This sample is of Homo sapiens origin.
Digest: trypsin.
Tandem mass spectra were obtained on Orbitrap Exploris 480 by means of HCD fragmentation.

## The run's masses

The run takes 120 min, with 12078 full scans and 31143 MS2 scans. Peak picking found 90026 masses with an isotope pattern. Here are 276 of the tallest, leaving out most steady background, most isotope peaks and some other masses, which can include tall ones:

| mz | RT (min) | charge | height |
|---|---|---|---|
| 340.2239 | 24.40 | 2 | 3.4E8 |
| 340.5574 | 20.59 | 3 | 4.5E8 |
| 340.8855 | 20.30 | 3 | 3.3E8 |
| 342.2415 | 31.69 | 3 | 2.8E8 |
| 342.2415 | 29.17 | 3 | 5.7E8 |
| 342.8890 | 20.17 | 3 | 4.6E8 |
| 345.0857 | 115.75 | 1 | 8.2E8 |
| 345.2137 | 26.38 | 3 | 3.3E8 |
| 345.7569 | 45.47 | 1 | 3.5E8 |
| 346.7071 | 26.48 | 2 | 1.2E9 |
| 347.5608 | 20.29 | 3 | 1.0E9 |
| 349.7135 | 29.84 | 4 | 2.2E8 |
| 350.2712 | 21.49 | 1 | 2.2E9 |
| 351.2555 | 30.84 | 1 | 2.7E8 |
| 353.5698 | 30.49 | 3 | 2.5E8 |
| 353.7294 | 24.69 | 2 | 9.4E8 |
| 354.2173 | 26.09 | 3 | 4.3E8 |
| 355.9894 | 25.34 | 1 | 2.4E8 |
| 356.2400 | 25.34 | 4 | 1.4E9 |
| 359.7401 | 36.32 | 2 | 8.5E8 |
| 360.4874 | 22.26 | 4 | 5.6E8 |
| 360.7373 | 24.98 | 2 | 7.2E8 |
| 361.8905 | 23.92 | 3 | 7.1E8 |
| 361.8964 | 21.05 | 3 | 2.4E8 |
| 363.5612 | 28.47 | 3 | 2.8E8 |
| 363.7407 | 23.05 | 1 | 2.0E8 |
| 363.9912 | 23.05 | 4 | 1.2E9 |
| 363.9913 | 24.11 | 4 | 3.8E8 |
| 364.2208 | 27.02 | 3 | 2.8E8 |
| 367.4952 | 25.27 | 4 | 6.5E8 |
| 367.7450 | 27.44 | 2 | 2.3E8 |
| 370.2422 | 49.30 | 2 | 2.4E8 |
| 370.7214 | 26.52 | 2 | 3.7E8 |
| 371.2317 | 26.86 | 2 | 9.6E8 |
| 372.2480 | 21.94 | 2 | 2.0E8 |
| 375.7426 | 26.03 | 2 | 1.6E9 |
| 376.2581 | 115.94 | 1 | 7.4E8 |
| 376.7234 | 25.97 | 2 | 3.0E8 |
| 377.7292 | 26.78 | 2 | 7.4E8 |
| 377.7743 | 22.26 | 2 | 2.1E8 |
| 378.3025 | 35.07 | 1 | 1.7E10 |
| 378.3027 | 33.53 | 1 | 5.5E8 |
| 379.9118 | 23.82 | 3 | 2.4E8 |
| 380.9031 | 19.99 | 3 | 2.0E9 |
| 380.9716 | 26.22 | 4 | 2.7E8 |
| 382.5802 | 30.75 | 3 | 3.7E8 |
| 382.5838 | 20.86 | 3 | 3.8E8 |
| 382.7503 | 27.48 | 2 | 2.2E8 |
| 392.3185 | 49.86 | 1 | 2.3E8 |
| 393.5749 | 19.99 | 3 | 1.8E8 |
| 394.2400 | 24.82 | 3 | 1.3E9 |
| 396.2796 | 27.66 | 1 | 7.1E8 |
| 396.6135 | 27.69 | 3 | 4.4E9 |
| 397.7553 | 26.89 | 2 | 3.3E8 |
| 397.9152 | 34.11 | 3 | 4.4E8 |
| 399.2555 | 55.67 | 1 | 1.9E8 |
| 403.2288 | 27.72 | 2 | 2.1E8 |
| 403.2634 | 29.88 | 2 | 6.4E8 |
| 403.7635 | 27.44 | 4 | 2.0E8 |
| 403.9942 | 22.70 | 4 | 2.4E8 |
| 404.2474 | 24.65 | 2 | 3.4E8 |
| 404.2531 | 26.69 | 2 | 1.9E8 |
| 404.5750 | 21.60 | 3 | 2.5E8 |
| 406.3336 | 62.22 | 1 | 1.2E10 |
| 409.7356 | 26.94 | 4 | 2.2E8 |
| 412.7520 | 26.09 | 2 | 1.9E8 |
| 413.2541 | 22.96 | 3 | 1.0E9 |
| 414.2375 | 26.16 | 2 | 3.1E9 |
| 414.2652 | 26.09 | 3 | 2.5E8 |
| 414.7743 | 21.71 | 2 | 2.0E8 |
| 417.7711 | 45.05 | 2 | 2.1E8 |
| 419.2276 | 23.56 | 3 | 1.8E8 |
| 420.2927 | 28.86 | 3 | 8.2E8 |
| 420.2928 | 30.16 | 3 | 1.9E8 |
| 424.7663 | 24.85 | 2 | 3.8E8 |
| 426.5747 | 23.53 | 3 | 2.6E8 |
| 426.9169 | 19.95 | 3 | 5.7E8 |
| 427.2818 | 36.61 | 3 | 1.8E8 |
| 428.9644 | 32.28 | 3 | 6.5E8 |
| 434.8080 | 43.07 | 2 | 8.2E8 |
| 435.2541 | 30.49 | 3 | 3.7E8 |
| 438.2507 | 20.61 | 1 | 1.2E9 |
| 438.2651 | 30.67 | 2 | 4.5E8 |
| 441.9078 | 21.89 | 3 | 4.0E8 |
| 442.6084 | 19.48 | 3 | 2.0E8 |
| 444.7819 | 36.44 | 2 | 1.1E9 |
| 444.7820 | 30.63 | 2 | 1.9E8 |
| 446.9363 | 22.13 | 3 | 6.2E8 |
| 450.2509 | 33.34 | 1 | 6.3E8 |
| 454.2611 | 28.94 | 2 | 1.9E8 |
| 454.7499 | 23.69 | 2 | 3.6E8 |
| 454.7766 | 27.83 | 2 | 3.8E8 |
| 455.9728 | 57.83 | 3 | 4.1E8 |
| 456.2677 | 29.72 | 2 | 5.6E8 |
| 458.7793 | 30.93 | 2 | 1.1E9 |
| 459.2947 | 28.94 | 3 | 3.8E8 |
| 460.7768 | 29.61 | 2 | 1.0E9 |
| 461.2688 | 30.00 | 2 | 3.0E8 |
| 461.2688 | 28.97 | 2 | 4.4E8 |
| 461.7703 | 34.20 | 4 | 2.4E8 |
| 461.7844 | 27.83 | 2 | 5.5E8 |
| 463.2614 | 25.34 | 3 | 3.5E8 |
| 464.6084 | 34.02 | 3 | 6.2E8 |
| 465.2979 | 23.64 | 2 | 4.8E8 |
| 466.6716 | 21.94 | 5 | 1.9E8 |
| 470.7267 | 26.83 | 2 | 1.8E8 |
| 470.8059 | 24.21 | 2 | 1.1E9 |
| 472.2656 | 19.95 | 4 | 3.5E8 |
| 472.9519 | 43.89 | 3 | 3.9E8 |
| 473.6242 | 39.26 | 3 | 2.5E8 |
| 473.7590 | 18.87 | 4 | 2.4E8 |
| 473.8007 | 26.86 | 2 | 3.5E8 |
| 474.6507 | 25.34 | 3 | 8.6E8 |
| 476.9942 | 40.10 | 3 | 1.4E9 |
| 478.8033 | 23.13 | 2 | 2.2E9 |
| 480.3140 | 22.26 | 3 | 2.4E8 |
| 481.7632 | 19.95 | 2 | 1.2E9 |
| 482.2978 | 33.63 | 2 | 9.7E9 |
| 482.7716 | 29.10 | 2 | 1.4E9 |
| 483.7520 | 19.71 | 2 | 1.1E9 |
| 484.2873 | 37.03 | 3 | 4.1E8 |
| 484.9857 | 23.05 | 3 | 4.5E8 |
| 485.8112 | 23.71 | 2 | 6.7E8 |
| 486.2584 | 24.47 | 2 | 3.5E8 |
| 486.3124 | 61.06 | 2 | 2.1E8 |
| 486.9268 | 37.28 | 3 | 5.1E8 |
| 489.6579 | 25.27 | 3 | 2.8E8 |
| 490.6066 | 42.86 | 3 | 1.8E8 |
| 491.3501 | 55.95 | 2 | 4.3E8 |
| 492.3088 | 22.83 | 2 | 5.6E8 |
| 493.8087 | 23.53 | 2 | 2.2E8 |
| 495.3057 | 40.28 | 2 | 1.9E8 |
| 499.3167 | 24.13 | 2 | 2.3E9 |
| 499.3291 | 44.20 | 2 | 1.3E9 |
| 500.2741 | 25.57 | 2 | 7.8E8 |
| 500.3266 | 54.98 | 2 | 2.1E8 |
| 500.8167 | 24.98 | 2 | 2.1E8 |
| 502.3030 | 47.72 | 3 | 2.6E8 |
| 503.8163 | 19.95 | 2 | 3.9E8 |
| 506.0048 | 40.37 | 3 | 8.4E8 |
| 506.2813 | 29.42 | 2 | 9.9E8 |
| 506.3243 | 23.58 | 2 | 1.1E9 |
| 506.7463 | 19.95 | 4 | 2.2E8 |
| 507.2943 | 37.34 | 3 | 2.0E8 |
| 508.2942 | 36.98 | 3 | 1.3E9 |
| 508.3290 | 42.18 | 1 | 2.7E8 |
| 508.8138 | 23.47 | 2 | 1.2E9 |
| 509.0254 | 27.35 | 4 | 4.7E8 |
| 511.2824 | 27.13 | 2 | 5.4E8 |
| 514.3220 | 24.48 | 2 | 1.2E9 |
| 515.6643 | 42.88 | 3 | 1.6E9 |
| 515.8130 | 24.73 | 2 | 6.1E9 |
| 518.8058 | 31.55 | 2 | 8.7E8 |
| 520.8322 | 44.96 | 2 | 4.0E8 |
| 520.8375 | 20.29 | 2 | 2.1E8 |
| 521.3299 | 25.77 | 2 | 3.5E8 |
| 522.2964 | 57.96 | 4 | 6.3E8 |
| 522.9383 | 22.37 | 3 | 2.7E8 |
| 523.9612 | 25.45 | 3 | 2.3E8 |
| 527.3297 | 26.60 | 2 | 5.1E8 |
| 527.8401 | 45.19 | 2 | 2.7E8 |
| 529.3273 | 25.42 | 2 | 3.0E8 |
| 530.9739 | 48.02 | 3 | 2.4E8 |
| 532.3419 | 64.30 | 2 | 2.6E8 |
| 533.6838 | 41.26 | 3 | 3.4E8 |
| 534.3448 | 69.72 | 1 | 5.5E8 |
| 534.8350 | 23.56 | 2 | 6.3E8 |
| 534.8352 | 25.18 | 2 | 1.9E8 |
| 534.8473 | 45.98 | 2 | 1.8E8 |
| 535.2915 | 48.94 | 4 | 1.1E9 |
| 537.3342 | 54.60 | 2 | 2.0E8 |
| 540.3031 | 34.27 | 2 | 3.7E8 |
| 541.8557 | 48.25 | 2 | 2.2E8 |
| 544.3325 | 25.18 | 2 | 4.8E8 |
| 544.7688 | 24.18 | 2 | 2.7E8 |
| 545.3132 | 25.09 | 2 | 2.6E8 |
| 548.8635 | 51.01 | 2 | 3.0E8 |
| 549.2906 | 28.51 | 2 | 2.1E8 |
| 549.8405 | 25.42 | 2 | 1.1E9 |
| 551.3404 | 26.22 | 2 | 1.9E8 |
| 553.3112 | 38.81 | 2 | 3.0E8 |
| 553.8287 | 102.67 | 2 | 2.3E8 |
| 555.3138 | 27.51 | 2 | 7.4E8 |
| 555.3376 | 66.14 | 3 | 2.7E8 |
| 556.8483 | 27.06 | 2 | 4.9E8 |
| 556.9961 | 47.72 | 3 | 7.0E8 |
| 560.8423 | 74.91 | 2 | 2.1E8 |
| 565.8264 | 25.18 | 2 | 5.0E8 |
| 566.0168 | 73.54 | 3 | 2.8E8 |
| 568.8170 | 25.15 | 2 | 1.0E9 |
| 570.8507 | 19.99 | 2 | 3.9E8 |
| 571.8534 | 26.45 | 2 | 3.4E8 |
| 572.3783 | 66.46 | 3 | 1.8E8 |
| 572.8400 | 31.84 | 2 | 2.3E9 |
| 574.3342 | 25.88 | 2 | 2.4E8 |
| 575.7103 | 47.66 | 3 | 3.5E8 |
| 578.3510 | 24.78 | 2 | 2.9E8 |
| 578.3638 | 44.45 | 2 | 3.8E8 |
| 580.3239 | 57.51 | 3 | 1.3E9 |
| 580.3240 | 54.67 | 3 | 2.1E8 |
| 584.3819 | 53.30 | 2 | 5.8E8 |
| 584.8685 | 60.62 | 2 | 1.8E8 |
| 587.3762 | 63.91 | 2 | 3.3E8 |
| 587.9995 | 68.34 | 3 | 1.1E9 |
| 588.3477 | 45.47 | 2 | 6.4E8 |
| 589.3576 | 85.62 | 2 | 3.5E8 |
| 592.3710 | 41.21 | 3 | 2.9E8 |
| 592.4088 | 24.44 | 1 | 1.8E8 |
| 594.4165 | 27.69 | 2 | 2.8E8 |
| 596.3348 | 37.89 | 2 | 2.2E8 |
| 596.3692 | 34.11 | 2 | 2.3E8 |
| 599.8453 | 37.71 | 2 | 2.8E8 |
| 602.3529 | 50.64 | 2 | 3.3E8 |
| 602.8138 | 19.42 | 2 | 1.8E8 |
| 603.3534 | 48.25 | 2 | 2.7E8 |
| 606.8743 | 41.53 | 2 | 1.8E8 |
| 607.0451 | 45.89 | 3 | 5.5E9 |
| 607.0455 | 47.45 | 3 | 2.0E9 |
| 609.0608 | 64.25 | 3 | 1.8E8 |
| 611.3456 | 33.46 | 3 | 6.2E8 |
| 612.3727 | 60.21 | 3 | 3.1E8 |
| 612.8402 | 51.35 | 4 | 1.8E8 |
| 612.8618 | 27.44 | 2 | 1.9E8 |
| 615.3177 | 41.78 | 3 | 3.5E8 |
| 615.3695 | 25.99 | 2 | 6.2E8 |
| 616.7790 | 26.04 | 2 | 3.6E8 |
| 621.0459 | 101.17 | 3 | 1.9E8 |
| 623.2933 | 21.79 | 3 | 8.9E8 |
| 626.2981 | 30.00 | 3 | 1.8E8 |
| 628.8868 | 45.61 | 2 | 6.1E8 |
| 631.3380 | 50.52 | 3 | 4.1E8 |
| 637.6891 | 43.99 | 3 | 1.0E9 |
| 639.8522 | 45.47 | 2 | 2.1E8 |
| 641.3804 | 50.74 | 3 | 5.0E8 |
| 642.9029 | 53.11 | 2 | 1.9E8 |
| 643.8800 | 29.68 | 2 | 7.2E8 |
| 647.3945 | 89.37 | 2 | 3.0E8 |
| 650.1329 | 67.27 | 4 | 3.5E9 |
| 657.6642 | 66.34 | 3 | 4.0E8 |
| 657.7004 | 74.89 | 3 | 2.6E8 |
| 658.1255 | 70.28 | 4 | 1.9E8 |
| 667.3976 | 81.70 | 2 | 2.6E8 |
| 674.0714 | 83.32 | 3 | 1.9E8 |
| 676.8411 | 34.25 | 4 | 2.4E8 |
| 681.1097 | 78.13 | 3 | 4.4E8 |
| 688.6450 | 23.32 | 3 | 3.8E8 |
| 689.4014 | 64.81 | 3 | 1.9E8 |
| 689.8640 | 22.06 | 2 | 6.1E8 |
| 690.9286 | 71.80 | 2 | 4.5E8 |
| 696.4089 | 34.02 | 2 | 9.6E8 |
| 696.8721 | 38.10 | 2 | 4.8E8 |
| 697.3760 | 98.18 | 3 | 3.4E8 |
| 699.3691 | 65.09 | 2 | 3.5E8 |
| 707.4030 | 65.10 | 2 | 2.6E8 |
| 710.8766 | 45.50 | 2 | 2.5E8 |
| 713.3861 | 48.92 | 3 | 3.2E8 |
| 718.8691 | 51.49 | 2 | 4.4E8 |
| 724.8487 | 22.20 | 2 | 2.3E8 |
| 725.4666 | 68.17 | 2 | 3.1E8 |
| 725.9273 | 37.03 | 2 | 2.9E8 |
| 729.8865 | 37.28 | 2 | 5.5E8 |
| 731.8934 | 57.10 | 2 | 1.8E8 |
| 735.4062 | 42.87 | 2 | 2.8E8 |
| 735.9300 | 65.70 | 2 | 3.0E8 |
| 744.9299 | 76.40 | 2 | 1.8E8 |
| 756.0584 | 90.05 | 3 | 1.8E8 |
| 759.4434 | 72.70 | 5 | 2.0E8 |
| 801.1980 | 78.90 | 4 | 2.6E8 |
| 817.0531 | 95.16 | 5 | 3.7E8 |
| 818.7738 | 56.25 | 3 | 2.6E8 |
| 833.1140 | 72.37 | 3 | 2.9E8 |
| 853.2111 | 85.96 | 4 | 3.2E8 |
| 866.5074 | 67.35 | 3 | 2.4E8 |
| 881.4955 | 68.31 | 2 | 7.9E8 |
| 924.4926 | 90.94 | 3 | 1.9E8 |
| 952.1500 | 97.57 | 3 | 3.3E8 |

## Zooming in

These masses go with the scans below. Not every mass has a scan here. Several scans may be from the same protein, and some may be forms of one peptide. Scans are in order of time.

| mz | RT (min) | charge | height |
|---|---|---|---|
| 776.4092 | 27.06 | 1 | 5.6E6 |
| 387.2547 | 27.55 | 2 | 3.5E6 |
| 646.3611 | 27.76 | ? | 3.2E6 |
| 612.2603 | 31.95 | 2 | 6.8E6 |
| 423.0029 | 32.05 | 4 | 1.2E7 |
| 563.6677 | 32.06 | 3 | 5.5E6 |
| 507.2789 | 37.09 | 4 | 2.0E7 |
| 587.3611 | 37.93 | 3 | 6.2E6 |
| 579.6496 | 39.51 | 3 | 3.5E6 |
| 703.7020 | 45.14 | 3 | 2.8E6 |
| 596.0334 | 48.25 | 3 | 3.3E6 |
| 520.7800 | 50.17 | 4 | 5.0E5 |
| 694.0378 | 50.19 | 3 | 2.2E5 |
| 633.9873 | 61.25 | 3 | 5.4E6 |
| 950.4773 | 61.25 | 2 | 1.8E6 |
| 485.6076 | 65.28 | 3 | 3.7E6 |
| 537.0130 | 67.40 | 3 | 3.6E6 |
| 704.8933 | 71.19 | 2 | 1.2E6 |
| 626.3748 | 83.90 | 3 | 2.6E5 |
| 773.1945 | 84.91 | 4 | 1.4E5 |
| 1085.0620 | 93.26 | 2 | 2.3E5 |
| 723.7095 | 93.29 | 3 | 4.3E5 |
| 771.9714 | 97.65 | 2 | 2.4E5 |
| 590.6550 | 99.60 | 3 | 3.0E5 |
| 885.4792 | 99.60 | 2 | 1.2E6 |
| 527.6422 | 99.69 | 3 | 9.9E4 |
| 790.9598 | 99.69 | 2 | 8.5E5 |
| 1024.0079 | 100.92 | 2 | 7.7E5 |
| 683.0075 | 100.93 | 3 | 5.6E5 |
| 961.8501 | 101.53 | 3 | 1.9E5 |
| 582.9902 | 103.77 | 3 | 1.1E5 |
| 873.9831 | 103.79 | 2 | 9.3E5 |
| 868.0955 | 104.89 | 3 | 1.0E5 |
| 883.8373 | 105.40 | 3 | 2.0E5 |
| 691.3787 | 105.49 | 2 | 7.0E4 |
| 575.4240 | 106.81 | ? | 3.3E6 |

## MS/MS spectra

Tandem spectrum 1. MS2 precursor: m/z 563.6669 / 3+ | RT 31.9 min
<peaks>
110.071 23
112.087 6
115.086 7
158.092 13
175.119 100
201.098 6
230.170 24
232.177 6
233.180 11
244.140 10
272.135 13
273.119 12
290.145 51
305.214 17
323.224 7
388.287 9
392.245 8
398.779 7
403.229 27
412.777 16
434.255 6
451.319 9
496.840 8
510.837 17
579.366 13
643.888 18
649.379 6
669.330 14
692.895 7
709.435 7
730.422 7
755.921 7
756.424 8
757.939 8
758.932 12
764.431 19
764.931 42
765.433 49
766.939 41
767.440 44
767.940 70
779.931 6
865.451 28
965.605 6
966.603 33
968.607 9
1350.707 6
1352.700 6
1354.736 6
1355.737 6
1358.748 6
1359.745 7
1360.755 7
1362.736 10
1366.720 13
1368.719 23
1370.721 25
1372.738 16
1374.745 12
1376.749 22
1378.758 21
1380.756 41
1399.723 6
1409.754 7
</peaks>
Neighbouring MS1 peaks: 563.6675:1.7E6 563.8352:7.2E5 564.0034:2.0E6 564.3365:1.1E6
Candidate: (tmtpro)-SK(tmtpro)PVHELN(deam)R, secure, 99%
Protein: Matrix Gla protein (MGP, P08493)
Annotated peaks:
y1: 175.119
y2: 290.145
y3: 403.229
y5: 669.330
y7: 865.451
y8²⁺: 649.379
b1: 392.245
b2²⁺: 412.777
b4²⁺: 510.837
b5²⁺: 579.366
b6²⁺: 643.888
b8²⁺: 757.939
y1-NH3: 158.092
y2-H2O: 272.135
y2-NH3: 273.119
Imm-H: 110.071
Imm-R-NH3: 112.087
cleaved tag: 305.214

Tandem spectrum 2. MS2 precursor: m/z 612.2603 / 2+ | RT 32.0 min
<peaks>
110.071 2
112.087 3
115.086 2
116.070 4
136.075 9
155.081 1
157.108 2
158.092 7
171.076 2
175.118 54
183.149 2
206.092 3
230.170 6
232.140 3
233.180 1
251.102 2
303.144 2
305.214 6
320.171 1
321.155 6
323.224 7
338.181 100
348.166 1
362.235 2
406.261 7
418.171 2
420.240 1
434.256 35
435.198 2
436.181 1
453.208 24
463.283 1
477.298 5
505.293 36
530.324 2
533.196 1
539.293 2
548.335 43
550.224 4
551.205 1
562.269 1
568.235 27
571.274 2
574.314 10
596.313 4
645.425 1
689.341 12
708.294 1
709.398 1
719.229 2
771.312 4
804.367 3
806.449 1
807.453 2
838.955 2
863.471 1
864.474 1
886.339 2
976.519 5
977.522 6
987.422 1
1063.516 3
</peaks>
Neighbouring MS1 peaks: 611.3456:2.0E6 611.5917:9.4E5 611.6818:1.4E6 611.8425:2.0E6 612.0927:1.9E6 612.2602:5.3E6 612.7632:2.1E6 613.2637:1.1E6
Candidate: (tmtpro)-EAC(triox)DDYR, probable, 90%
Protein: Matrix Gla protein (MGP, P08493)
Annotated peaks:
y1: 175.118
y2: 338.181
y3: 453.208
y4: 568.235
y5: 719.229
b1: 434.256
b2: 505.293
b4: 771.312
b5: 886.339
y1-H2O: 157.108
y1-NH3: 158.092
y2-H2O: 320.171
y2-NH3: 321.155
y3-H2O: 435.198
y3-NH3: 436.181
y4-H2O: 550.224
y4-NH3: 551.205
a1: 406.261
a2: 477.298
Imm-R-NH3: 112.087
Imm-Y: 136.075
cleaved tag: 305.214

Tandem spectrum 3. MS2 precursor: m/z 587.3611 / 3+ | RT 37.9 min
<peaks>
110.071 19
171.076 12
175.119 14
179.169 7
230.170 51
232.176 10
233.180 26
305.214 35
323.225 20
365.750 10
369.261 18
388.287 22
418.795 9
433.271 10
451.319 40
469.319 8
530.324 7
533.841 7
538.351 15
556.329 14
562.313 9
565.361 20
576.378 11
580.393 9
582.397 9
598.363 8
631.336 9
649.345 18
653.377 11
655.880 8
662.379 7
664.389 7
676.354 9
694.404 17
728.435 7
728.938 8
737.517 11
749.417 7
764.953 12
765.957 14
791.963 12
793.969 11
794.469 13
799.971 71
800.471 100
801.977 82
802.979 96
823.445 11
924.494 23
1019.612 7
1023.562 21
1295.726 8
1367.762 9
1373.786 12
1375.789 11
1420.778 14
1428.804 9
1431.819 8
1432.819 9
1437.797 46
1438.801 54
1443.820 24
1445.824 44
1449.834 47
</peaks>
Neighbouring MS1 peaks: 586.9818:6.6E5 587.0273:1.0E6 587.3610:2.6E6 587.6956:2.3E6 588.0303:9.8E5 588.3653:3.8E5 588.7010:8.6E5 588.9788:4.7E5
Candidate: (tmtpro)-K(tmtpro)VTEENK(tmtpro), probable, 90%
Protein: Thrombospondin-1 (THBS1, P07996)
Annotated peaks:
y1: 451.319
y2: 565.361
y3: 694.404
y4: 823.445
y5: 924.494
y6: 1023.562
b1: 737.517
b1²⁺: 369.261
b2²⁺: 418.795
b3²⁺: 469.319
b4²⁺: 533.841
b5²⁺: 598.363
cleaved tag: 305.214

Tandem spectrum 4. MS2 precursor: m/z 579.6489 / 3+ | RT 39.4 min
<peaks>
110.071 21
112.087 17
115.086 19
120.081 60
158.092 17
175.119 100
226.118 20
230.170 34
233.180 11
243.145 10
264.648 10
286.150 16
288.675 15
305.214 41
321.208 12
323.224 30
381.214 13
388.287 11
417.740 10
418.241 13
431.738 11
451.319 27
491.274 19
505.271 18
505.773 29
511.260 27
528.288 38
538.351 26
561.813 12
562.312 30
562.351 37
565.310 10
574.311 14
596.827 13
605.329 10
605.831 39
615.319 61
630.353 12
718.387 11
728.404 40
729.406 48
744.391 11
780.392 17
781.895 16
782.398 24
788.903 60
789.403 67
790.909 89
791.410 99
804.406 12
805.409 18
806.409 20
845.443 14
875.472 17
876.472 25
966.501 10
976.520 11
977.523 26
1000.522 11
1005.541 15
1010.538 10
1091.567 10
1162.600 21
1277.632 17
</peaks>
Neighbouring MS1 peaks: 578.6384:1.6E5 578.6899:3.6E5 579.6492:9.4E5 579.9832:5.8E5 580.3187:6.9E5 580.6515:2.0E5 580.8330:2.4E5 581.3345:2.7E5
Candidate: (tmtpro)-RN(deam)ANTFISPQQR, secure, 98%
Protein: Matrix Gla protein (MGP, P08493)
Annotated peaks:
y1: 175.119
y4: 528.288
y4²⁺: 264.648
y5: 615.319
y6: 728.404
y7: 875.472
y8: 976.520
b2²⁺: 288.675
b4²⁺: 381.214
b5²⁺: 431.738
b6²⁺: 505.271
b7²⁺: 561.813
b8²⁺: 605.329
y1-NH3: 158.092
y2-NH3: 286.150
y4-NH3: 511.260
b3-NH3: 630.353
b4-NH3: 744.391
b5-NH3: 845.443
Imm-R-NH3: 112.087
Imm-F: 120.081
cleaved tag: 305.214

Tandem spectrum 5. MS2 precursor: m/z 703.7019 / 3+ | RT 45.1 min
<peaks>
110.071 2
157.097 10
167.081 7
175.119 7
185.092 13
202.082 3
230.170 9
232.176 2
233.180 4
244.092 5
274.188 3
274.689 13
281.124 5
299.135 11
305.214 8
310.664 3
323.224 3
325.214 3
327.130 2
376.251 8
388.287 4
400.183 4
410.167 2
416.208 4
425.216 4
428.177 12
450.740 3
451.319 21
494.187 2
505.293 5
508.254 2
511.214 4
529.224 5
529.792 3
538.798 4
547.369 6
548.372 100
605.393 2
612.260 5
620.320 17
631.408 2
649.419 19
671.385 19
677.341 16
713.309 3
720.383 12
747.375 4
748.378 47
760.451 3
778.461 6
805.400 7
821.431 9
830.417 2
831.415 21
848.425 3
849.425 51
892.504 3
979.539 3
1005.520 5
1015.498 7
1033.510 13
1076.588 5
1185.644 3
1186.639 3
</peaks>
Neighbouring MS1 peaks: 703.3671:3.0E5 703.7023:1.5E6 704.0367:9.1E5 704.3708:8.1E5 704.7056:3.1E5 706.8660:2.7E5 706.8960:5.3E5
Candidate: (tmtpro)-AEDGATPSPSNETPK(tmtpro), secure, 99%
Protein: Myristoylated alanine-rich C-kinase substrate (MARCKS, P29966)
Annotated peaks:
y1: 451.319
y2: 548.372
y2²⁺: 274.689
y3: 649.419
y3²⁺: 325.214
y4: 778.461
y5: 892.504
y6: 979.539
y7: 1076.588
y7²⁺: 538.798
b1: 376.251
b2: 505.293
b3: 620.320
b4: 677.341
b5: 748.378
b6: 849.425
b8: 1033.510
y3-H2O: 631.408
y4-H2O: 760.451
y7-H2O²⁺: 529.792
b6-H2O: 831.415
b8-H2O: 1015.498
a5: 720.383
a6: 821.431
a8: 1005.520
internal-PS-CO: 157.097
internal-PS-H2O: 167.081
internal-PS: 185.092
internal-SN: 202.082
internal-NE: 244.092
internal-PSN-H2O: 281.124
internal-PSN: 299.135
internal-PSNE: 428.177
internal-PSNET: 529.224
internal-PSPSNE: 612.260
cleaved tag: 305.214

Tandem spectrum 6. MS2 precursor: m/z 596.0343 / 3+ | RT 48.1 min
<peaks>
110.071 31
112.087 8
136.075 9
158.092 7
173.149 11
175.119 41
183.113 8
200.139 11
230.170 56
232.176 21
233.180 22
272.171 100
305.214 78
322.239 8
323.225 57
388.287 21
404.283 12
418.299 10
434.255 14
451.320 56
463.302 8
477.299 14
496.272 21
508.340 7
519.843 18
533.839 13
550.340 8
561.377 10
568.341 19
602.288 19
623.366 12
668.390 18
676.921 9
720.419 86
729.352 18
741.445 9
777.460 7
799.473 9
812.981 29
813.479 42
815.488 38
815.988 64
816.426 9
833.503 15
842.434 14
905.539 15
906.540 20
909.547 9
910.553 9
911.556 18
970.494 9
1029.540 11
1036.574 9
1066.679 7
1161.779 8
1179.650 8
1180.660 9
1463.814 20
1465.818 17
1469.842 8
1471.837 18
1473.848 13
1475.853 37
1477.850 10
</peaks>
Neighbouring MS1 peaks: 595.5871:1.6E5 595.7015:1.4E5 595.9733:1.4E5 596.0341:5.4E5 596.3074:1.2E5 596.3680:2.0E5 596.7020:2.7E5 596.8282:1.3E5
Candidate: (tmtpro)-ESK(tmtpro)LPGDK(tmtpro), probable, 95%
Protein: Calnexin (CANX, P27824)
Annotated peaks:
y1: 451.320
y3: 623.366
y4: 720.419
y5: 833.503
y7²⁺: 676.921
b1: 434.255
b3²⁺: 477.299
b4: 1066.679
b4²⁺: 533.839
b7²⁺: 668.390
y5-H2O: 815.488
cleaved tag: 305.214

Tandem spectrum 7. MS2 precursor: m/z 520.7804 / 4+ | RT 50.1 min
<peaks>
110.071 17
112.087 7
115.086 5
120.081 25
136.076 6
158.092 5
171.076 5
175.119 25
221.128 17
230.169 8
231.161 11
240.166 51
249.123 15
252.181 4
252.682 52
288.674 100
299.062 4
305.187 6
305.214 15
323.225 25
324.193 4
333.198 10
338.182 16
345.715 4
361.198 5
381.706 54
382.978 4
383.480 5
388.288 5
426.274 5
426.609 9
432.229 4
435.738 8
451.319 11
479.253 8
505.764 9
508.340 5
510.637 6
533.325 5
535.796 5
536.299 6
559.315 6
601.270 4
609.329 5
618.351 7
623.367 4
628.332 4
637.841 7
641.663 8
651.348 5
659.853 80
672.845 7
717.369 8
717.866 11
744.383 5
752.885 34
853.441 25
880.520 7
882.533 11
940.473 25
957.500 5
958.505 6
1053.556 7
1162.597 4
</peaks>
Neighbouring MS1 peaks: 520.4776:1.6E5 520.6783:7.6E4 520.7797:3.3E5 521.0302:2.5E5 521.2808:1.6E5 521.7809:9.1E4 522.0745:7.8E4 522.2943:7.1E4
Candidate: (tmtpro)-RN(deam)AN(deam)TFISPQQRWR, secure, 99%
Protein: Matrix Gla protein (MGP, P08493)
Annotated peaks:
y1: 175.119
y2: 361.198
y6²⁺: 435.738
y7: 957.500
y7²⁺: 479.253
y8²⁺: 535.796
y9²⁺: 609.329
y10²⁺: 659.853
y11²⁺: 717.369
y12²⁺: 752.885
b1²⁺: 231.161
b2²⁺: 288.674
b3²⁺: 324.193
b4²⁺: 381.706
b5²⁺: 432.229
b6²⁺: 505.764
y1-NH3: 158.092
y4-NH3: 628.332
y6-NH3: 853.441
y7-NH3: 940.473
y8-NH3: 1053.556
b2-NH3: 559.315
internal-TF-CO: 221.128
internal-TF: 249.123
Imm-R-NH3: 112.087
Imm-F: 120.081
cleaved tag: 305.214
y8²⁺ iso1: 536.299
y11²⁺ iso1: 717.866
y7 iso1: 958.505

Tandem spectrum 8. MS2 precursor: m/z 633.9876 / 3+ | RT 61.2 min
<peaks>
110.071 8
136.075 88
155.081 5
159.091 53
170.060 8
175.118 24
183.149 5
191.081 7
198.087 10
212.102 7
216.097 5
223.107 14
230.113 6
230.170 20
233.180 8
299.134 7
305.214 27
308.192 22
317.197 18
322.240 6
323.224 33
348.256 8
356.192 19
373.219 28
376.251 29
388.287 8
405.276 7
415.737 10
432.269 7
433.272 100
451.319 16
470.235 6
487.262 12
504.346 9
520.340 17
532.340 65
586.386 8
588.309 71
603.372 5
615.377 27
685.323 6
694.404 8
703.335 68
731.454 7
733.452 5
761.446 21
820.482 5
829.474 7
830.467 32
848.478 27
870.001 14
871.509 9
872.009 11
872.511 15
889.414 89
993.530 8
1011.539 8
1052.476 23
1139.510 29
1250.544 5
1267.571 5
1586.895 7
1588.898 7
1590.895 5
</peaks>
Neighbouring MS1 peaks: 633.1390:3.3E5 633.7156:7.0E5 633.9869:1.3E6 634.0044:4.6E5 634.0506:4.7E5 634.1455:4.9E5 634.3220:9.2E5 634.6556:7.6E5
Candidate: (tmtpro)-QVTQSYWDTNPTR, secure, 99%
Protein: Thrombospondin-1 (THBS1, P07996)
Annotated peaks:
y1: 175.118
y3: 373.219
y4: 487.262
y5: 588.309
y6: 703.335
y7: 889.414
y8: 1052.476
y9: 1139.510
y10: 1267.571
b1: 433.272
b2: 532.340
b4: 761.446
b5: 848.478
b6: 1011.539
y3-NH3: 356.192
y4-NH3: 470.235
y6-H2O: 685.323
y10-NH3: 1250.544
b3-H2O: 615.377
b5-H2O: 830.467
b6-H2O: 993.530
a1: 405.276
a2: 504.346
a4: 733.452
a5: 820.482
internal-QS-H2O: 198.087
internal-NP: 212.102
internal-QS: 216.097
internal-TQ: 230.113
Imm-Y: 136.075
Imm-W: 159.091
cleaved tag: 305.214

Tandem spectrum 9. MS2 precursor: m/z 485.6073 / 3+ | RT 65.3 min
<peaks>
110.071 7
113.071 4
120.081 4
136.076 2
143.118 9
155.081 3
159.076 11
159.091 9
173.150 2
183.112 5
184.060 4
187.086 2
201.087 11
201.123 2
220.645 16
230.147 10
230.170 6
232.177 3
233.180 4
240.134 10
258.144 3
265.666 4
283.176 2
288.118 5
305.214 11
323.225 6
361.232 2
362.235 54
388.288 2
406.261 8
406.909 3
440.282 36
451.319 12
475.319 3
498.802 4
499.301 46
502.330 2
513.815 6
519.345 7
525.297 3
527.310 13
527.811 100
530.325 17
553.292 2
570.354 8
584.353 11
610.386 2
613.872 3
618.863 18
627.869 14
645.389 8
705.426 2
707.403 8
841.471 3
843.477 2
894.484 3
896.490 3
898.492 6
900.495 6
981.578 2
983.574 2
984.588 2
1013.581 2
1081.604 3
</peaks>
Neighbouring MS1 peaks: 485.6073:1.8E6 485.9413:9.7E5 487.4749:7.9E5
Candidate: unidentified

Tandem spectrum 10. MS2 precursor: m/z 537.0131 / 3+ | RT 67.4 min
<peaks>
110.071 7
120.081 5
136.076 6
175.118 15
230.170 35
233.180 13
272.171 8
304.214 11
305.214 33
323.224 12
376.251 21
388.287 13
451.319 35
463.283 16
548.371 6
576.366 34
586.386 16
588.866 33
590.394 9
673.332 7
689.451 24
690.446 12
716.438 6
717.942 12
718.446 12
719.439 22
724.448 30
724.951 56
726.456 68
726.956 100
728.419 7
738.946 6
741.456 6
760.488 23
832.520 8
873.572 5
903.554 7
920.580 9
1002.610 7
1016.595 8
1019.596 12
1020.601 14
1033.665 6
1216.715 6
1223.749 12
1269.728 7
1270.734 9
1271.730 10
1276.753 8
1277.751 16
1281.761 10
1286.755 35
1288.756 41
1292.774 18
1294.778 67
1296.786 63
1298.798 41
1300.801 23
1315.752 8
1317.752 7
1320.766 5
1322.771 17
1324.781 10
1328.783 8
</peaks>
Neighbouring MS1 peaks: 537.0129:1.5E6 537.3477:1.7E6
Candidate: (tmtpro)-GTLLALERK(tmtpro), secure, 99%
Protein: Thrombospondin-1 (THBS1, P07996)
Annotated peaks:
y1: 451.319
y2²⁺: 304.214
y5: 920.580
y6: 1033.665
b2: 463.283
b3: 576.366
b4: 689.451
b5: 760.488
b6: 873.572
b7: 1002.610
y2-NH3: 590.394
y3-H2O: 718.446
y3-NH3: 719.439
y4-NH3: 832.520
y5-NH3: 903.554
a3: 548.371
cleaved tag: 305.214

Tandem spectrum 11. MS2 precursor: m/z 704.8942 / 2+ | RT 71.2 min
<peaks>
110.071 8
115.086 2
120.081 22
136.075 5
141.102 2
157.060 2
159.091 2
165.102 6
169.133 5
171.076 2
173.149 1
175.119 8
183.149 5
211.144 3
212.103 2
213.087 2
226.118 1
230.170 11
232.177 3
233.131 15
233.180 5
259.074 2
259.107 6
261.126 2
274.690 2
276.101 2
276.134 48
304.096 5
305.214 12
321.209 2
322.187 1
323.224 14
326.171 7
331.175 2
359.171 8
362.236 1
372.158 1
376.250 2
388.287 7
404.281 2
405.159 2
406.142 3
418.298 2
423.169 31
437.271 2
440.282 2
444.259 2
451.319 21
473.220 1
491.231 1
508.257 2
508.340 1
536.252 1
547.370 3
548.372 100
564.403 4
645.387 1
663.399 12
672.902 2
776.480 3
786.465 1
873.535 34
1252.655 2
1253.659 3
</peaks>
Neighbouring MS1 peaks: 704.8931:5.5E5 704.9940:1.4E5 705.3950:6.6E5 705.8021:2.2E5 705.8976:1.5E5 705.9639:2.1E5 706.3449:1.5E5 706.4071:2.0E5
Candidate: FQM(ox)IPLDPK(tmtpro), secure, 99%
Protein: Thrombospondin-1 (THBS1, P07996)
Annotated peaks:
y1: 451.319
y2: 548.372
y3: 663.399
y4: 776.480
y5: 873.535
y5²⁺: 437.271
b2: 276.134
b3: 423.169
b4: 536.252
y3-H2O: 645.387
b2-NH3: 259.107
b3-CH4SO: 359.171
b3-H2O: 405.159
b3-NH3: 406.142
a4: 508.257
internal-IP-CO: 183.149
internal-IP: 211.144
internal-DP: 213.087
internal-M(ox)I-CO: 233.131
internal-M(ox)I: 261.126
internal-QM(ox): 276.101
internal-PLD: 326.171
Imm-F: 120.081
cleaved tag: 305.214

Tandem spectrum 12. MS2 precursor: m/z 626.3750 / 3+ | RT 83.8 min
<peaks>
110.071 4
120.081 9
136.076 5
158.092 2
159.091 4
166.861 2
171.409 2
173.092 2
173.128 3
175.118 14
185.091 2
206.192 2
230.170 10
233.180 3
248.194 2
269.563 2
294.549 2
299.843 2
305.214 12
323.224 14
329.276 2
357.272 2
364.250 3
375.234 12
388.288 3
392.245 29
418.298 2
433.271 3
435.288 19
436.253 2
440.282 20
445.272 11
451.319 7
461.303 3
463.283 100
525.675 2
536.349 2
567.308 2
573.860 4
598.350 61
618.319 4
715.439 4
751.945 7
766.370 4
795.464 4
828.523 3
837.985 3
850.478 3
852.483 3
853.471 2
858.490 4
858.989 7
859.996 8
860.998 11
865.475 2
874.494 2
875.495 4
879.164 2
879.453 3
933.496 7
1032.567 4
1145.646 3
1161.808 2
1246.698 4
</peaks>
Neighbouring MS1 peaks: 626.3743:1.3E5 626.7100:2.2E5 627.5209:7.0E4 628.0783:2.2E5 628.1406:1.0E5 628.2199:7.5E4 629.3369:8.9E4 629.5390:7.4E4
Candidate: (tmtpro)-GLRTIVTTLQDSIR, probable, 90%
Protein: Thrombospondin-1 (THBS1, P07996)
Annotated peaks:
y1: 175.118
y3: 375.234
y5: 618.319
y8: 933.496
y9: 1032.567
y10: 1145.646
y11: 1246.698
b8²⁺: 573.860
b11²⁺: 751.945
b12²⁺: 795.464
y1-NH3: 158.092
b4-NH3: 715.439
b5-NH3: 828.523
cleaved tag: 305.214

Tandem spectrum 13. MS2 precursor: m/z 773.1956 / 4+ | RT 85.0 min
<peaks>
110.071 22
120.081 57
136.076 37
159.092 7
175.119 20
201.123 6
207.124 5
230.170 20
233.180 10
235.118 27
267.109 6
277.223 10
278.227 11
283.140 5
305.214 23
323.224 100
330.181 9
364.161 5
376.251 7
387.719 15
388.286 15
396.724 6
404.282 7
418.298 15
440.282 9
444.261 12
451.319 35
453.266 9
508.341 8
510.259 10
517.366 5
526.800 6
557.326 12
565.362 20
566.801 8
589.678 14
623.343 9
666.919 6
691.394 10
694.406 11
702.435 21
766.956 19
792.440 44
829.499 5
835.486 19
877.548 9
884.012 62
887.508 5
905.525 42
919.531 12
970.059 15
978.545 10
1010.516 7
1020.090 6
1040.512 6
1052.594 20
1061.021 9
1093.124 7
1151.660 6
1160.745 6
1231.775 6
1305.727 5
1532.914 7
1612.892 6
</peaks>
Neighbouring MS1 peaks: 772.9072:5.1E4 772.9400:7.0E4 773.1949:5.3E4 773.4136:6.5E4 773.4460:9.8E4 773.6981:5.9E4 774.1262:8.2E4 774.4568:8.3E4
Candidate: (tmtpro)-ISGETIFVTAPHEATAGIIGVNRK(tmtpro), secure, 98%
Protein: Clathrin heavy chain 1 (CLTC, Q00610)
Annotated peaks:
y1: 451.319
y5: 877.548
y8: 1160.745
y9: 1231.775
y10²⁺: 666.919
y11²⁺: 702.435
y12: 1532.914
y12²⁺: 766.956
y13²⁺: 835.486
y13³⁺: 557.326
y14²⁺: 884.012
y14³⁺: 589.678
y15²⁺: 919.531
y16²⁺: 970.059
y18²⁺: 1093.124
b1: 418.298
b4: 691.394
b5: 792.440
b6: 905.525
b7: 1052.594
b8: 1151.660
b6-H2O: 887.508
b10-H2O: 1305.727
internal-VT: 201.123
internal-PH-CO: 207.124
internal-PH: 235.118
internal-HE: 267.109
internal-PHE: 364.161
Imm-H: 110.071
Imm-F: 120.081
cleaved tag: 305.214

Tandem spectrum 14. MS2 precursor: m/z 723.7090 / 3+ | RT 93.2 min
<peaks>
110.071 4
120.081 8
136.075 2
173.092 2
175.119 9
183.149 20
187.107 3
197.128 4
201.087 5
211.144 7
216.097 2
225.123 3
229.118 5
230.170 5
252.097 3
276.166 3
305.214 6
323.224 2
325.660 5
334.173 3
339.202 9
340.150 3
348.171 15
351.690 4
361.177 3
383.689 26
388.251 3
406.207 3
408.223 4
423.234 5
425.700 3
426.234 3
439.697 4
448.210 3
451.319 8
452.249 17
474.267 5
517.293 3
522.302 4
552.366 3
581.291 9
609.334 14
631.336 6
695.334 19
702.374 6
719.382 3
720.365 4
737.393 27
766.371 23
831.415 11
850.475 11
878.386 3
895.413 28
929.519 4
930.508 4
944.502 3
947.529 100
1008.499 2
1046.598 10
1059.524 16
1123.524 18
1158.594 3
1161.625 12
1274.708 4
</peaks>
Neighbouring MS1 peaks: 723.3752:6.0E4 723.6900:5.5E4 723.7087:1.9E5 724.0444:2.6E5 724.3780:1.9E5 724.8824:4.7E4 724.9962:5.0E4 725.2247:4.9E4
Candidate: (tmtpro)-M(ox)ENAELDVPIQSVFTR, secure, 99%
Protein: Thrombospondin-1 (THBS1, P07996)
Annotated peaks:
y1: 175.119
y2: 276.166
y3: 423.234
y4: 522.302
y5: 609.334
y6: 737.393
y7: 850.475
y8: 947.529
y8²⁺: 474.267
y9: 1046.598
y10: 1161.625
y11: 1274.708
y12²⁺: 702.374
b1: 452.249
b2: 581.291
b3: 695.334
b4: 766.371
b5: 895.413
b6: 1008.499
b7: 1123.524
y3-NH3: 406.207
y6-H2O: 719.382
y6-NH3: 720.365
y8-H2O: 929.519
y8-NH3: 930.508
b2-CH4SO: 517.293
b3-CH4SO: 631.336
b5-CH4SO: 831.415
b5-NH3: 878.386
b6-CH4SO: 944.502
b7-CH4SO: 1059.524
b8-CH4SO: 1158.594
internal-AE-CO: 173.092
internal-PI-CO: 183.149
internal-SV: 187.107
internal-VP: 197.128
internal-AE: 201.087
internal-PI: 211.144
internal-QS: 216.097
internal-LD: 229.118
internal-SVF: 334.173
internal-PIQ: 339.202
internal-PIQS: 426.234
Imm-F: 120.081
cleaved tag: 305.214

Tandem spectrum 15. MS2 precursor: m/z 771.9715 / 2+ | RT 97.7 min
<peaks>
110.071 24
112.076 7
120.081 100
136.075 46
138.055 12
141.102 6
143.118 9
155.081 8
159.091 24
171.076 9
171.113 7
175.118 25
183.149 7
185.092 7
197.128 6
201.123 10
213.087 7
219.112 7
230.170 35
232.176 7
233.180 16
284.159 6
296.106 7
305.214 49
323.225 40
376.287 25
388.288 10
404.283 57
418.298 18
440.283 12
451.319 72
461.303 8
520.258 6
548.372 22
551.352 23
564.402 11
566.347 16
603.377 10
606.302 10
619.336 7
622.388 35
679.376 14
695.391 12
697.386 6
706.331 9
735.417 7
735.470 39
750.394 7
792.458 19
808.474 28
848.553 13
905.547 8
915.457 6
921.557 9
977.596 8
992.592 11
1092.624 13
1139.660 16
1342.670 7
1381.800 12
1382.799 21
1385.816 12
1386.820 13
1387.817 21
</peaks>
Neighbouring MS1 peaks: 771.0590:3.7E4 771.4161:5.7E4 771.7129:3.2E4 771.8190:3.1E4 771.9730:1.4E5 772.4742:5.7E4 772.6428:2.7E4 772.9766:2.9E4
Candidate: (tmtpro)-VAFLLEDK(tmtpro), uncertain, 50%; or (tmtpro)-VAFLLDEK(tmtpro), outside chance, 15%; or (tmtpro)-VFALLDEK(tmtpro), outside chance, 5%
The order of two neighbouring residues is in doubt.
Annotated peaks for the first candidate:
y1: 451.319
y2: 566.347
y3: 695.391
y4: 808.474
y5: 921.557
y7: 1139.660
b1: 404.283
b3: 622.388
b4: 735.470
b5: 848.553
b6: 977.596
b7: 1092.624
a1: 376.287
Imm-F: 120.081
cleaved tag: 305.214

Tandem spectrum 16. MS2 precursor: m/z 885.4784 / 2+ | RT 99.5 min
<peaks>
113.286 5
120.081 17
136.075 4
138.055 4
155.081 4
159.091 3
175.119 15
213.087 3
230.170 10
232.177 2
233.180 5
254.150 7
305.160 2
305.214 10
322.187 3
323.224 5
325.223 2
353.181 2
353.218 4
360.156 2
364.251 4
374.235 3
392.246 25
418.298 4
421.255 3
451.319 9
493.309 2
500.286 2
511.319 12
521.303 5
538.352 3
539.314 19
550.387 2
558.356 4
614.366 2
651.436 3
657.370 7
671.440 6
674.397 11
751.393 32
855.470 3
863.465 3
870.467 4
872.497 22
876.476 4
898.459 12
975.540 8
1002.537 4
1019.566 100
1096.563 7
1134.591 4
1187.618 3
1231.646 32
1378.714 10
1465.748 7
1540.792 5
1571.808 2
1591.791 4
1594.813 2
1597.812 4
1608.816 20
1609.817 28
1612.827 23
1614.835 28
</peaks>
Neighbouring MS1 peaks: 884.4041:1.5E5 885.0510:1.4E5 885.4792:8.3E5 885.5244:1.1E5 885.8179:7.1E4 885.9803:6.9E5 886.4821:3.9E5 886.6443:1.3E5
Candidate: (tmtpro)-SFPDFPTPGVVFR, secure, 99%
Protein: Adenine phosphoribosyltransferase (APRT, P07741)
Annotated peaks:
y1: 175.119
y2: 322.187
y3: 421.255
y6: 674.397
y8: 872.497
y9: 1019.566
y10: 1134.591
y11: 1231.646
y12: 1378.714
b1: 392.246
b2: 539.314
b4: 751.393
b5: 898.459
b7: 1096.563
y2-NH3: 305.160
y6-NH3: 657.370
y8-NH3: 855.470
y9-NH3: 1002.537
b2-H2O: 521.303
a1: 364.251
a2: 511.319
a5: 870.467
p-H2O²⁺: 876.476
internal-PG: 155.081
internal-PD: 213.087
internal-PGV: 254.150
internal-PTPG: 353.181
internal-PGVV: 353.218
internal-FPD: 360.156
internal-PGVVF: 500.286
Imm-F: 120.081
cleaved tag: 305.214

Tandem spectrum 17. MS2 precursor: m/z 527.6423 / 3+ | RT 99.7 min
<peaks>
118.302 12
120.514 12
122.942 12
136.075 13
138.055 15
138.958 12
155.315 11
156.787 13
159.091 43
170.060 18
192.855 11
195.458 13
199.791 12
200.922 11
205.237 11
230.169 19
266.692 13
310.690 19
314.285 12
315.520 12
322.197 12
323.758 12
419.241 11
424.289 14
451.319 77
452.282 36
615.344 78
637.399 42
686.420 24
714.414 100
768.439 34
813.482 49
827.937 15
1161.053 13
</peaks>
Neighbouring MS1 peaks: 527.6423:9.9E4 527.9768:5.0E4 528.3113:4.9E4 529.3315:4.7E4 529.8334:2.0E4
Candidate: (tmtpro)-FYVVMWK(tmtpro), secure, 98%
Protein: Thrombospondin-1 (THBS1, P07996) (or a close relative)
Annotated peaks:
y1: 451.319
y2: 637.399
y3: 768.439
b1: 452.282
b2: 615.344
b3: 714.414
b4: 813.482
y2-NH3²⁺: 310.690
a1: 424.289
a3: 686.420
Imm-Y: 136.075
Imm-W: 159.091

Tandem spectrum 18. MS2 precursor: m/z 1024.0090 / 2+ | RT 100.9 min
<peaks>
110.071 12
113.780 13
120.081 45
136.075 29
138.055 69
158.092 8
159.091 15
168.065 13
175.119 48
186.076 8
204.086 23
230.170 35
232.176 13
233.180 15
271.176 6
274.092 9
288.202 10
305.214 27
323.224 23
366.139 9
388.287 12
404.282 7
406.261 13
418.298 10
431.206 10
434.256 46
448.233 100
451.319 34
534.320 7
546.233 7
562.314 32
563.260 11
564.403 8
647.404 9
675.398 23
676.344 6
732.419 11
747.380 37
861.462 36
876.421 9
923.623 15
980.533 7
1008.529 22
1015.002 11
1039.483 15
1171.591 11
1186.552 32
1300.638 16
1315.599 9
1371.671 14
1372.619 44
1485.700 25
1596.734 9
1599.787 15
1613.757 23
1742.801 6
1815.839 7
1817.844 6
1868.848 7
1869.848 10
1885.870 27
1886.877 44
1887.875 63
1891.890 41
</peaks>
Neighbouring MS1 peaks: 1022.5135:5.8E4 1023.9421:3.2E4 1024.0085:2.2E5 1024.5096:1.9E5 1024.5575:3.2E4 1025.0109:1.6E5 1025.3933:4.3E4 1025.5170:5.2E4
Candidate: (tmtpro)-EQLGEFYEALDC(cam)LR, secure, 99%
Protein: Alpha-1-acid glycoprotein 1 (ORM1, P02763)
Annotated peaks:
y1: 175.119
y2: 288.202
y3: 448.233
y4: 563.260
y5: 676.344
y6: 747.380
y7: 876.421
y8: 1039.483
y9: 1186.552
y10: 1315.599
y11: 1372.619
y12: 1485.700
y13: 1613.757
b1: 434.256
b2: 562.314
b3: 675.398
b4: 732.419
b5: 861.462
b6: 1008.529
b7: 1171.591
b8: 1300.638
b9: 1371.671
b11: 1599.787
y1-NH3: 158.092
y2-NH3: 271.176
y3-NH3: 431.206
y4-NH3: 546.233
y13-NH3: 1596.734
a1: 406.261
a2: 534.320
a3: 647.404
a6: 980.533
p-H2O²⁺: 1015.002
Imm-F: 120.081
Imm-Y: 136.075
cleaved tag: 305.214

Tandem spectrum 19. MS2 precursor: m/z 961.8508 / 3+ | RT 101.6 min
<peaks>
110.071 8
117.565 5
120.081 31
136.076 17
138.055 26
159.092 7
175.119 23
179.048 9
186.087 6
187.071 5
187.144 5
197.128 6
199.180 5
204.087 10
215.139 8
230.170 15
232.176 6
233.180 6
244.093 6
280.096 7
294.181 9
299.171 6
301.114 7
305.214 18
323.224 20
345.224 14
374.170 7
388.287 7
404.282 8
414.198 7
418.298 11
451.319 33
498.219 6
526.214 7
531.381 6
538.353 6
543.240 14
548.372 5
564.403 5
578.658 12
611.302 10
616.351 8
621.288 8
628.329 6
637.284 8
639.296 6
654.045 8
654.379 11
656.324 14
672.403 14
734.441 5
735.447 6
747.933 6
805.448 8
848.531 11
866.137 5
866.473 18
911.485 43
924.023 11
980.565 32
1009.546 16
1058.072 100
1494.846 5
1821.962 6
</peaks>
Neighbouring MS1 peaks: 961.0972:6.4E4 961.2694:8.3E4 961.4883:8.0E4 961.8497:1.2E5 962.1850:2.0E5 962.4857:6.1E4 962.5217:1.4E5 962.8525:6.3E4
Candidate: IEDANLIPPVPDDK(tmtpro)FQDLVDAVR, probable, 90%
Protein: Thrombospondin-1 (THBS1, P07996)
Annotated peaks:
y1: 175.119
y3: 345.224
y6: 672.403
y10: 1494.846
y10²⁺: 747.933
y11²⁺: 805.448
y15²⁺: 1009.546
y16²⁺: 1058.072
b5: 543.240
b6: 656.324
b5-NH3: 526.214
b6-NH3: 639.296
a2: 215.139
a6: 628.329
internal-AN: 186.087
internal-DA: 187.071
internal-PV: 197.128
internal-QD: 244.093
internal-PPV: 294.181
internal-ANL: 299.171
internal-DAN: 301.114
internal-DANL: 414.198
internal-PPVPDD: 621.288
Imm-F: 120.081
cleaved tag: 305.214

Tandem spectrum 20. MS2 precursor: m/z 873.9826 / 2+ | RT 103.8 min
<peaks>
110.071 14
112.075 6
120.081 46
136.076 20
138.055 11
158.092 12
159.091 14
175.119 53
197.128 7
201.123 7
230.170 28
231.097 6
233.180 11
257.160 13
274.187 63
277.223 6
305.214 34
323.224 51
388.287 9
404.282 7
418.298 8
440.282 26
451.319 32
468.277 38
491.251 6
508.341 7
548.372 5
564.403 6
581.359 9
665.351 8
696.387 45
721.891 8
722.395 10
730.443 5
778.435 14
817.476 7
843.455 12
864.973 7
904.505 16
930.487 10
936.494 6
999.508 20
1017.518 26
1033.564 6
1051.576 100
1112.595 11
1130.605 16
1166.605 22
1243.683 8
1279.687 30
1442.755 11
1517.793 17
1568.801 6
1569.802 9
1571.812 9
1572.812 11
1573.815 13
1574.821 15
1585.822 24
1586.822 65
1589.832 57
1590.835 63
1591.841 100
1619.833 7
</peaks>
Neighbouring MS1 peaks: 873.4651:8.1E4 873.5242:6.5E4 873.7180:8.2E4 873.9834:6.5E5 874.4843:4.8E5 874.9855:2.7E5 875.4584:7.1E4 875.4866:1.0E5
Candidate: (tmtpro)-YLDFSSIITEVR, secure, 99%
Protein: Keratin, type II cytoskeletal 78 (KRT78, Q8N1N4) (or a close relative), a common contaminant
Annotated peaks:
y1: 175.119
y2: 274.187
y6: 730.443
y7: 817.476
y8: 904.505
y9: 1051.576
y10: 1166.605
y11: 1279.687
b1: 468.277
b2: 581.359
b3: 696.387
b4: 843.455
b5: 930.487
b6: 1017.518
b7: 1130.605
b8: 1243.683
y1-NH3: 158.092
y2-NH3: 257.160
y9-H2O: 1033.564
b6-H2O: 999.508
b7-H2O: 1112.595
a1: 440.282
p-H2O²⁺: 864.973
internal-SI: 201.123
internal-TE: 231.097
Imm-F: 120.081
Imm-Y: 136.076
cleaved tag: 305.214

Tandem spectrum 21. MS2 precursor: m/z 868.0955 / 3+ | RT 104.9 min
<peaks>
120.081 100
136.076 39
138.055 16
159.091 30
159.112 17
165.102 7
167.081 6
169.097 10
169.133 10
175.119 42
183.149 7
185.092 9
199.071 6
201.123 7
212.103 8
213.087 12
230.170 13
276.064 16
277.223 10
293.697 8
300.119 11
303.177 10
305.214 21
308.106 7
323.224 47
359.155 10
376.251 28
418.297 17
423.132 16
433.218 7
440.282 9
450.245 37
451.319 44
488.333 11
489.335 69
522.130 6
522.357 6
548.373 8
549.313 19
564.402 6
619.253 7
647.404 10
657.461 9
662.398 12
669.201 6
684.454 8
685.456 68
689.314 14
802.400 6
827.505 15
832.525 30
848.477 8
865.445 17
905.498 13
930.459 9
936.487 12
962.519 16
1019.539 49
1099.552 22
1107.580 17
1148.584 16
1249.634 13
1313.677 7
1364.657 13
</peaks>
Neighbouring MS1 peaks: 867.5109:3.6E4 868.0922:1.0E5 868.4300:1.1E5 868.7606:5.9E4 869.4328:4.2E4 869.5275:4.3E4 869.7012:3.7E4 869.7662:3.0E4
Candidate: (tmtpro)-ALPVFC(cam)DMDTEGGGWLVFQR, secure, 99%
Protein: Ficolin-3 (FCN3, O75636)
Annotated peaks:
y1: 175.119
y2: 303.177
y3: 450.245
y4: 549.313
y5: 662.398
y6: 848.477
y7: 905.498
y8: 962.519
y9: 1019.539
y10: 1148.584
y11: 1249.634
y12: 1364.657
b1: 376.251
b2: 489.335
b4: 685.456
b5: 832.525
b7: 1107.580
y3-NH3: 433.218
a4: 657.461
internal-C(cam)D: 276.064
internal-FC(cam): 308.106
internal-FC(cam)D: 423.132
internal-C(cam)DMD: 522.130
internal-PVFC(cam)D: 619.253
Imm-F: 120.081
Imm-W: 159.091
cleaved tag: 305.214

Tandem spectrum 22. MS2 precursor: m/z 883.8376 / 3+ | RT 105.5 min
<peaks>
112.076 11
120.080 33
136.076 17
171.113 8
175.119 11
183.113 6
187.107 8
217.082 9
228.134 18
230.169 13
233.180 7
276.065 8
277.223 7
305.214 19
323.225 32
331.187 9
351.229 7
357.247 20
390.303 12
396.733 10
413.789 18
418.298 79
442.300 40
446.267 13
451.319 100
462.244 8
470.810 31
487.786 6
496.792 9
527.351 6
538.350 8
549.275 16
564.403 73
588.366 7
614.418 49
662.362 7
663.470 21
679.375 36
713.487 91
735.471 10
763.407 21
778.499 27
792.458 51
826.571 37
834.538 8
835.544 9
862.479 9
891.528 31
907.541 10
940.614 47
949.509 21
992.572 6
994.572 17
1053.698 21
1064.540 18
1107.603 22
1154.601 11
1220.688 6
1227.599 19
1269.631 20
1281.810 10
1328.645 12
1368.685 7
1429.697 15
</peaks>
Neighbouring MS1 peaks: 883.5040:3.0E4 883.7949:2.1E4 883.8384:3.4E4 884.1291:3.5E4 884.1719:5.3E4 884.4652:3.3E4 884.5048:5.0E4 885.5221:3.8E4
Candidate: (tmtpro)-LPVVIGGLLDVDC(cam)SEDVIK(tmtpro), secure, 99%
Protein: Clathrin heavy chain 1 (CLTC, Q00610)
Annotated peaks:
y1: 451.319
y2: 564.403
y3: 663.470
y4: 778.499
y5: 907.541
y6: 994.572
y7: 1154.601
y8: 1269.631
b1: 418.298
b3: 614.418
b4: 713.487
b5: 826.571
b7: 940.614
b8: 1053.698
b10: 1281.810
y18-H2O²⁺: 1107.603
a1: 390.303
internal-IG: 171.113
internal-SE: 217.082
internal-IGG: 228.134
internal-DC(cam): 276.065
cleaved tag: 305.214

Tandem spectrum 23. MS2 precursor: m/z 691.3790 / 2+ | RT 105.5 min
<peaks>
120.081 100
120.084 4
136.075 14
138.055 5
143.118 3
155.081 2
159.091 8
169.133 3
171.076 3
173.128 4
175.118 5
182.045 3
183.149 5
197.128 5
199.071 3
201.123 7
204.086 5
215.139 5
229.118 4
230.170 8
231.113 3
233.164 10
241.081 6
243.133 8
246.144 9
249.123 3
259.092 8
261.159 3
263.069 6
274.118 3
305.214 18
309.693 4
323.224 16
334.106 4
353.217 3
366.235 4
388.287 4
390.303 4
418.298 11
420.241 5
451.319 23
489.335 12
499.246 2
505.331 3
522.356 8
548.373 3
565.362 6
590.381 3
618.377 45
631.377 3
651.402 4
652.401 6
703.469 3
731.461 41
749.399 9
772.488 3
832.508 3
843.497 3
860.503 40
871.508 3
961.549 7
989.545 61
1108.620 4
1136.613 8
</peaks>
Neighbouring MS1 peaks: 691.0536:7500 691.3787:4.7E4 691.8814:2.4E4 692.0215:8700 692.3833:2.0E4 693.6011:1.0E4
Candidate: (tmtpro)-LAELEEFIN, secure, 99%
Protein: Clathrin heavy chain 1 (CLTC, Q00610)
Annotated peaks:
y2: 246.144
b1: 418.298
b2: 489.335
b3: 618.377
b4: 731.461
b5: 860.503
b6: 989.545
b7: 1136.613
y2-NH3: 229.118
a1: 390.303
a3: 590.381
a4: 703.469
a5: 832.508
a6: 961.549
a7: 1108.620
internal-EL-CO: 215.139
internal-FI-CO: 233.164
internal-EE-H2O: 241.081
internal-EL: 243.133
internal-EE: 259.092
internal-FI: 261.159
Imm-F: 120.081
cleaved tag: 305.214

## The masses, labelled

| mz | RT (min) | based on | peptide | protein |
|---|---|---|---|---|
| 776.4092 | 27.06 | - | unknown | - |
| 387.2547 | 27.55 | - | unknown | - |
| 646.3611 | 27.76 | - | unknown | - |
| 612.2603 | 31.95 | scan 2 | (tmtpro)-EAC(triox)DDYR | MGP |
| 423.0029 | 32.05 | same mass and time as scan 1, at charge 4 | (tmtpro)-SK(tmtpro)PVHELN(deam)R | MGP |
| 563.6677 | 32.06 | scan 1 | (tmtpro)-SK(tmtpro)PVHELN(deam)R | MGP |
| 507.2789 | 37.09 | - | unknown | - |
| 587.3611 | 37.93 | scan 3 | (tmtpro)-K(tmtpro)VTEENK(tmtpro) | THBS1 |
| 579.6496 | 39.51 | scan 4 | (tmtpro)-RN(deam)ANTFISPQQR | MGP |
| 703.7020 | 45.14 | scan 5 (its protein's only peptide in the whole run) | (tmtpro)-AEDGATPSPSNETPK(tmtpro) | MARCKS (rests on one peptide) |
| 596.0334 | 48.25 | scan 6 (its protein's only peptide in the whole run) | (tmtpro)-ESK(tmtpro)LPGDK(tmtpro) | CANX (rests on one peptide) |
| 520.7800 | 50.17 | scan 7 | (tmtpro)-RN(deam)AN(deam)TFISPQQRWR | MGP |
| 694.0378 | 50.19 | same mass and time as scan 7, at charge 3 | (tmtpro)-RN(deam)AN(deam)TFISPQQRWR | MGP |
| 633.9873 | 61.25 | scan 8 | (tmtpro)-QVTQSYWDTNPTR | THBS1 |
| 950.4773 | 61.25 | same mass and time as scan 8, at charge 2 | (tmtpro)-QVTQSYWDTNPTR | THBS1 |
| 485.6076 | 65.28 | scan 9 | unknown | - |
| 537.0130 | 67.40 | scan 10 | (tmtpro)-GTLLALERK(tmtpro) | THBS1 |
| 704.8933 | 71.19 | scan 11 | FQM(ox)IPLDPK(tmtpro) | THBS1 |
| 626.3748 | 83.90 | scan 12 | (tmtpro)-GLRTIVTTLQDSIR | THBS1 |
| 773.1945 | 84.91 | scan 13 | (tmtpro)-ISGETIFVTAPHEATAGIIGVNRK(tmtpro) | CLTC |
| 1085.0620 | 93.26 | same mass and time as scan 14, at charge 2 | (tmtpro)-M(ox)ENAELDVPIQSVFTR | THBS1 |
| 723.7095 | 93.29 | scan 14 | (tmtpro)-M(ox)ENAELDVPIQSVFTR | THBS1 |
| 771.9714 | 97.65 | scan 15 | (tmtpro)-VAFLLEDK(tmtpro) (uncertain) | - |
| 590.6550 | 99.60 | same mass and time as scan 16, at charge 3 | (tmtpro)-SFPDFPTPGVVFR | APRT |
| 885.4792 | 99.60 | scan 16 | (tmtpro)-SFPDFPTPGVVFR | APRT |
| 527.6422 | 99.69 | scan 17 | (tmtpro)-FYVVMWK(tmtpro) | THBS1 (or a close relative) |
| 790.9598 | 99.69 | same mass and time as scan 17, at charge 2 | (tmtpro)-FYVVMWK(tmtpro) | THBS1 (or a close relative) |
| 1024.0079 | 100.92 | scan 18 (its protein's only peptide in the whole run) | (tmtpro)-EQLGEFYEALDC(cam)LR | ORM1 (rests on one peptide) |
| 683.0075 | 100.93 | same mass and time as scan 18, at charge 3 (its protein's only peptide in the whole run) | (tmtpro)-EQLGEFYEALDC(cam)LR | ORM1 (rests on one peptide) |
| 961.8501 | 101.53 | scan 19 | IEDANLIPPVPDDK(tmtpro)FQDLVDAVR | THBS1 |
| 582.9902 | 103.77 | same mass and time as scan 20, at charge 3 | (tmtpro)-YLDFSSIITEVR | KRT78 (or a close relative), a contaminant |
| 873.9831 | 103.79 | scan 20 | (tmtpro)-YLDFSSIITEVR | KRT78 (or a close relative), a contaminant |
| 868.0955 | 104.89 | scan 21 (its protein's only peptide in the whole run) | (tmtpro)-ALPVFC(cam)DMDTEGGGWLVFQR | FCN3 (rests on one peptide) |
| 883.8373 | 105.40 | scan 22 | (tmtpro)-LPVVIGGLLDVDC(cam)SEDVIK(tmtpro) | CLTC |
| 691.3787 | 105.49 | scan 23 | (tmtpro)-LAELEEFIN | CLTC |
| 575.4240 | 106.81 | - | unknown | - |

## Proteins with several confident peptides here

- Scans 1, 2, 4 and 7: 4 peptides of Matrix Gla protein (MGP, P08493). These scans cover residues 38-51 and 62-77 of its 103 residues.
- Scans 3, 8, 10, 11, 12, 14, 17 and 19: 8 peptides of Thrombospondin-1 (THBS1, P07996). These scans cover residues 61-83, 102-110, 174-189, 286-306, 960-968 and 1035-1054 of its 1170 residues. 1 of the peptides could also come from a close relative.
- Scans 13, 22 and 23: 3 peptides of Clathrin heavy chain 1 (CLTC, Q00610). These scans cover residues 298-321, 812-830 and 1183-1191 of its 1675 residues.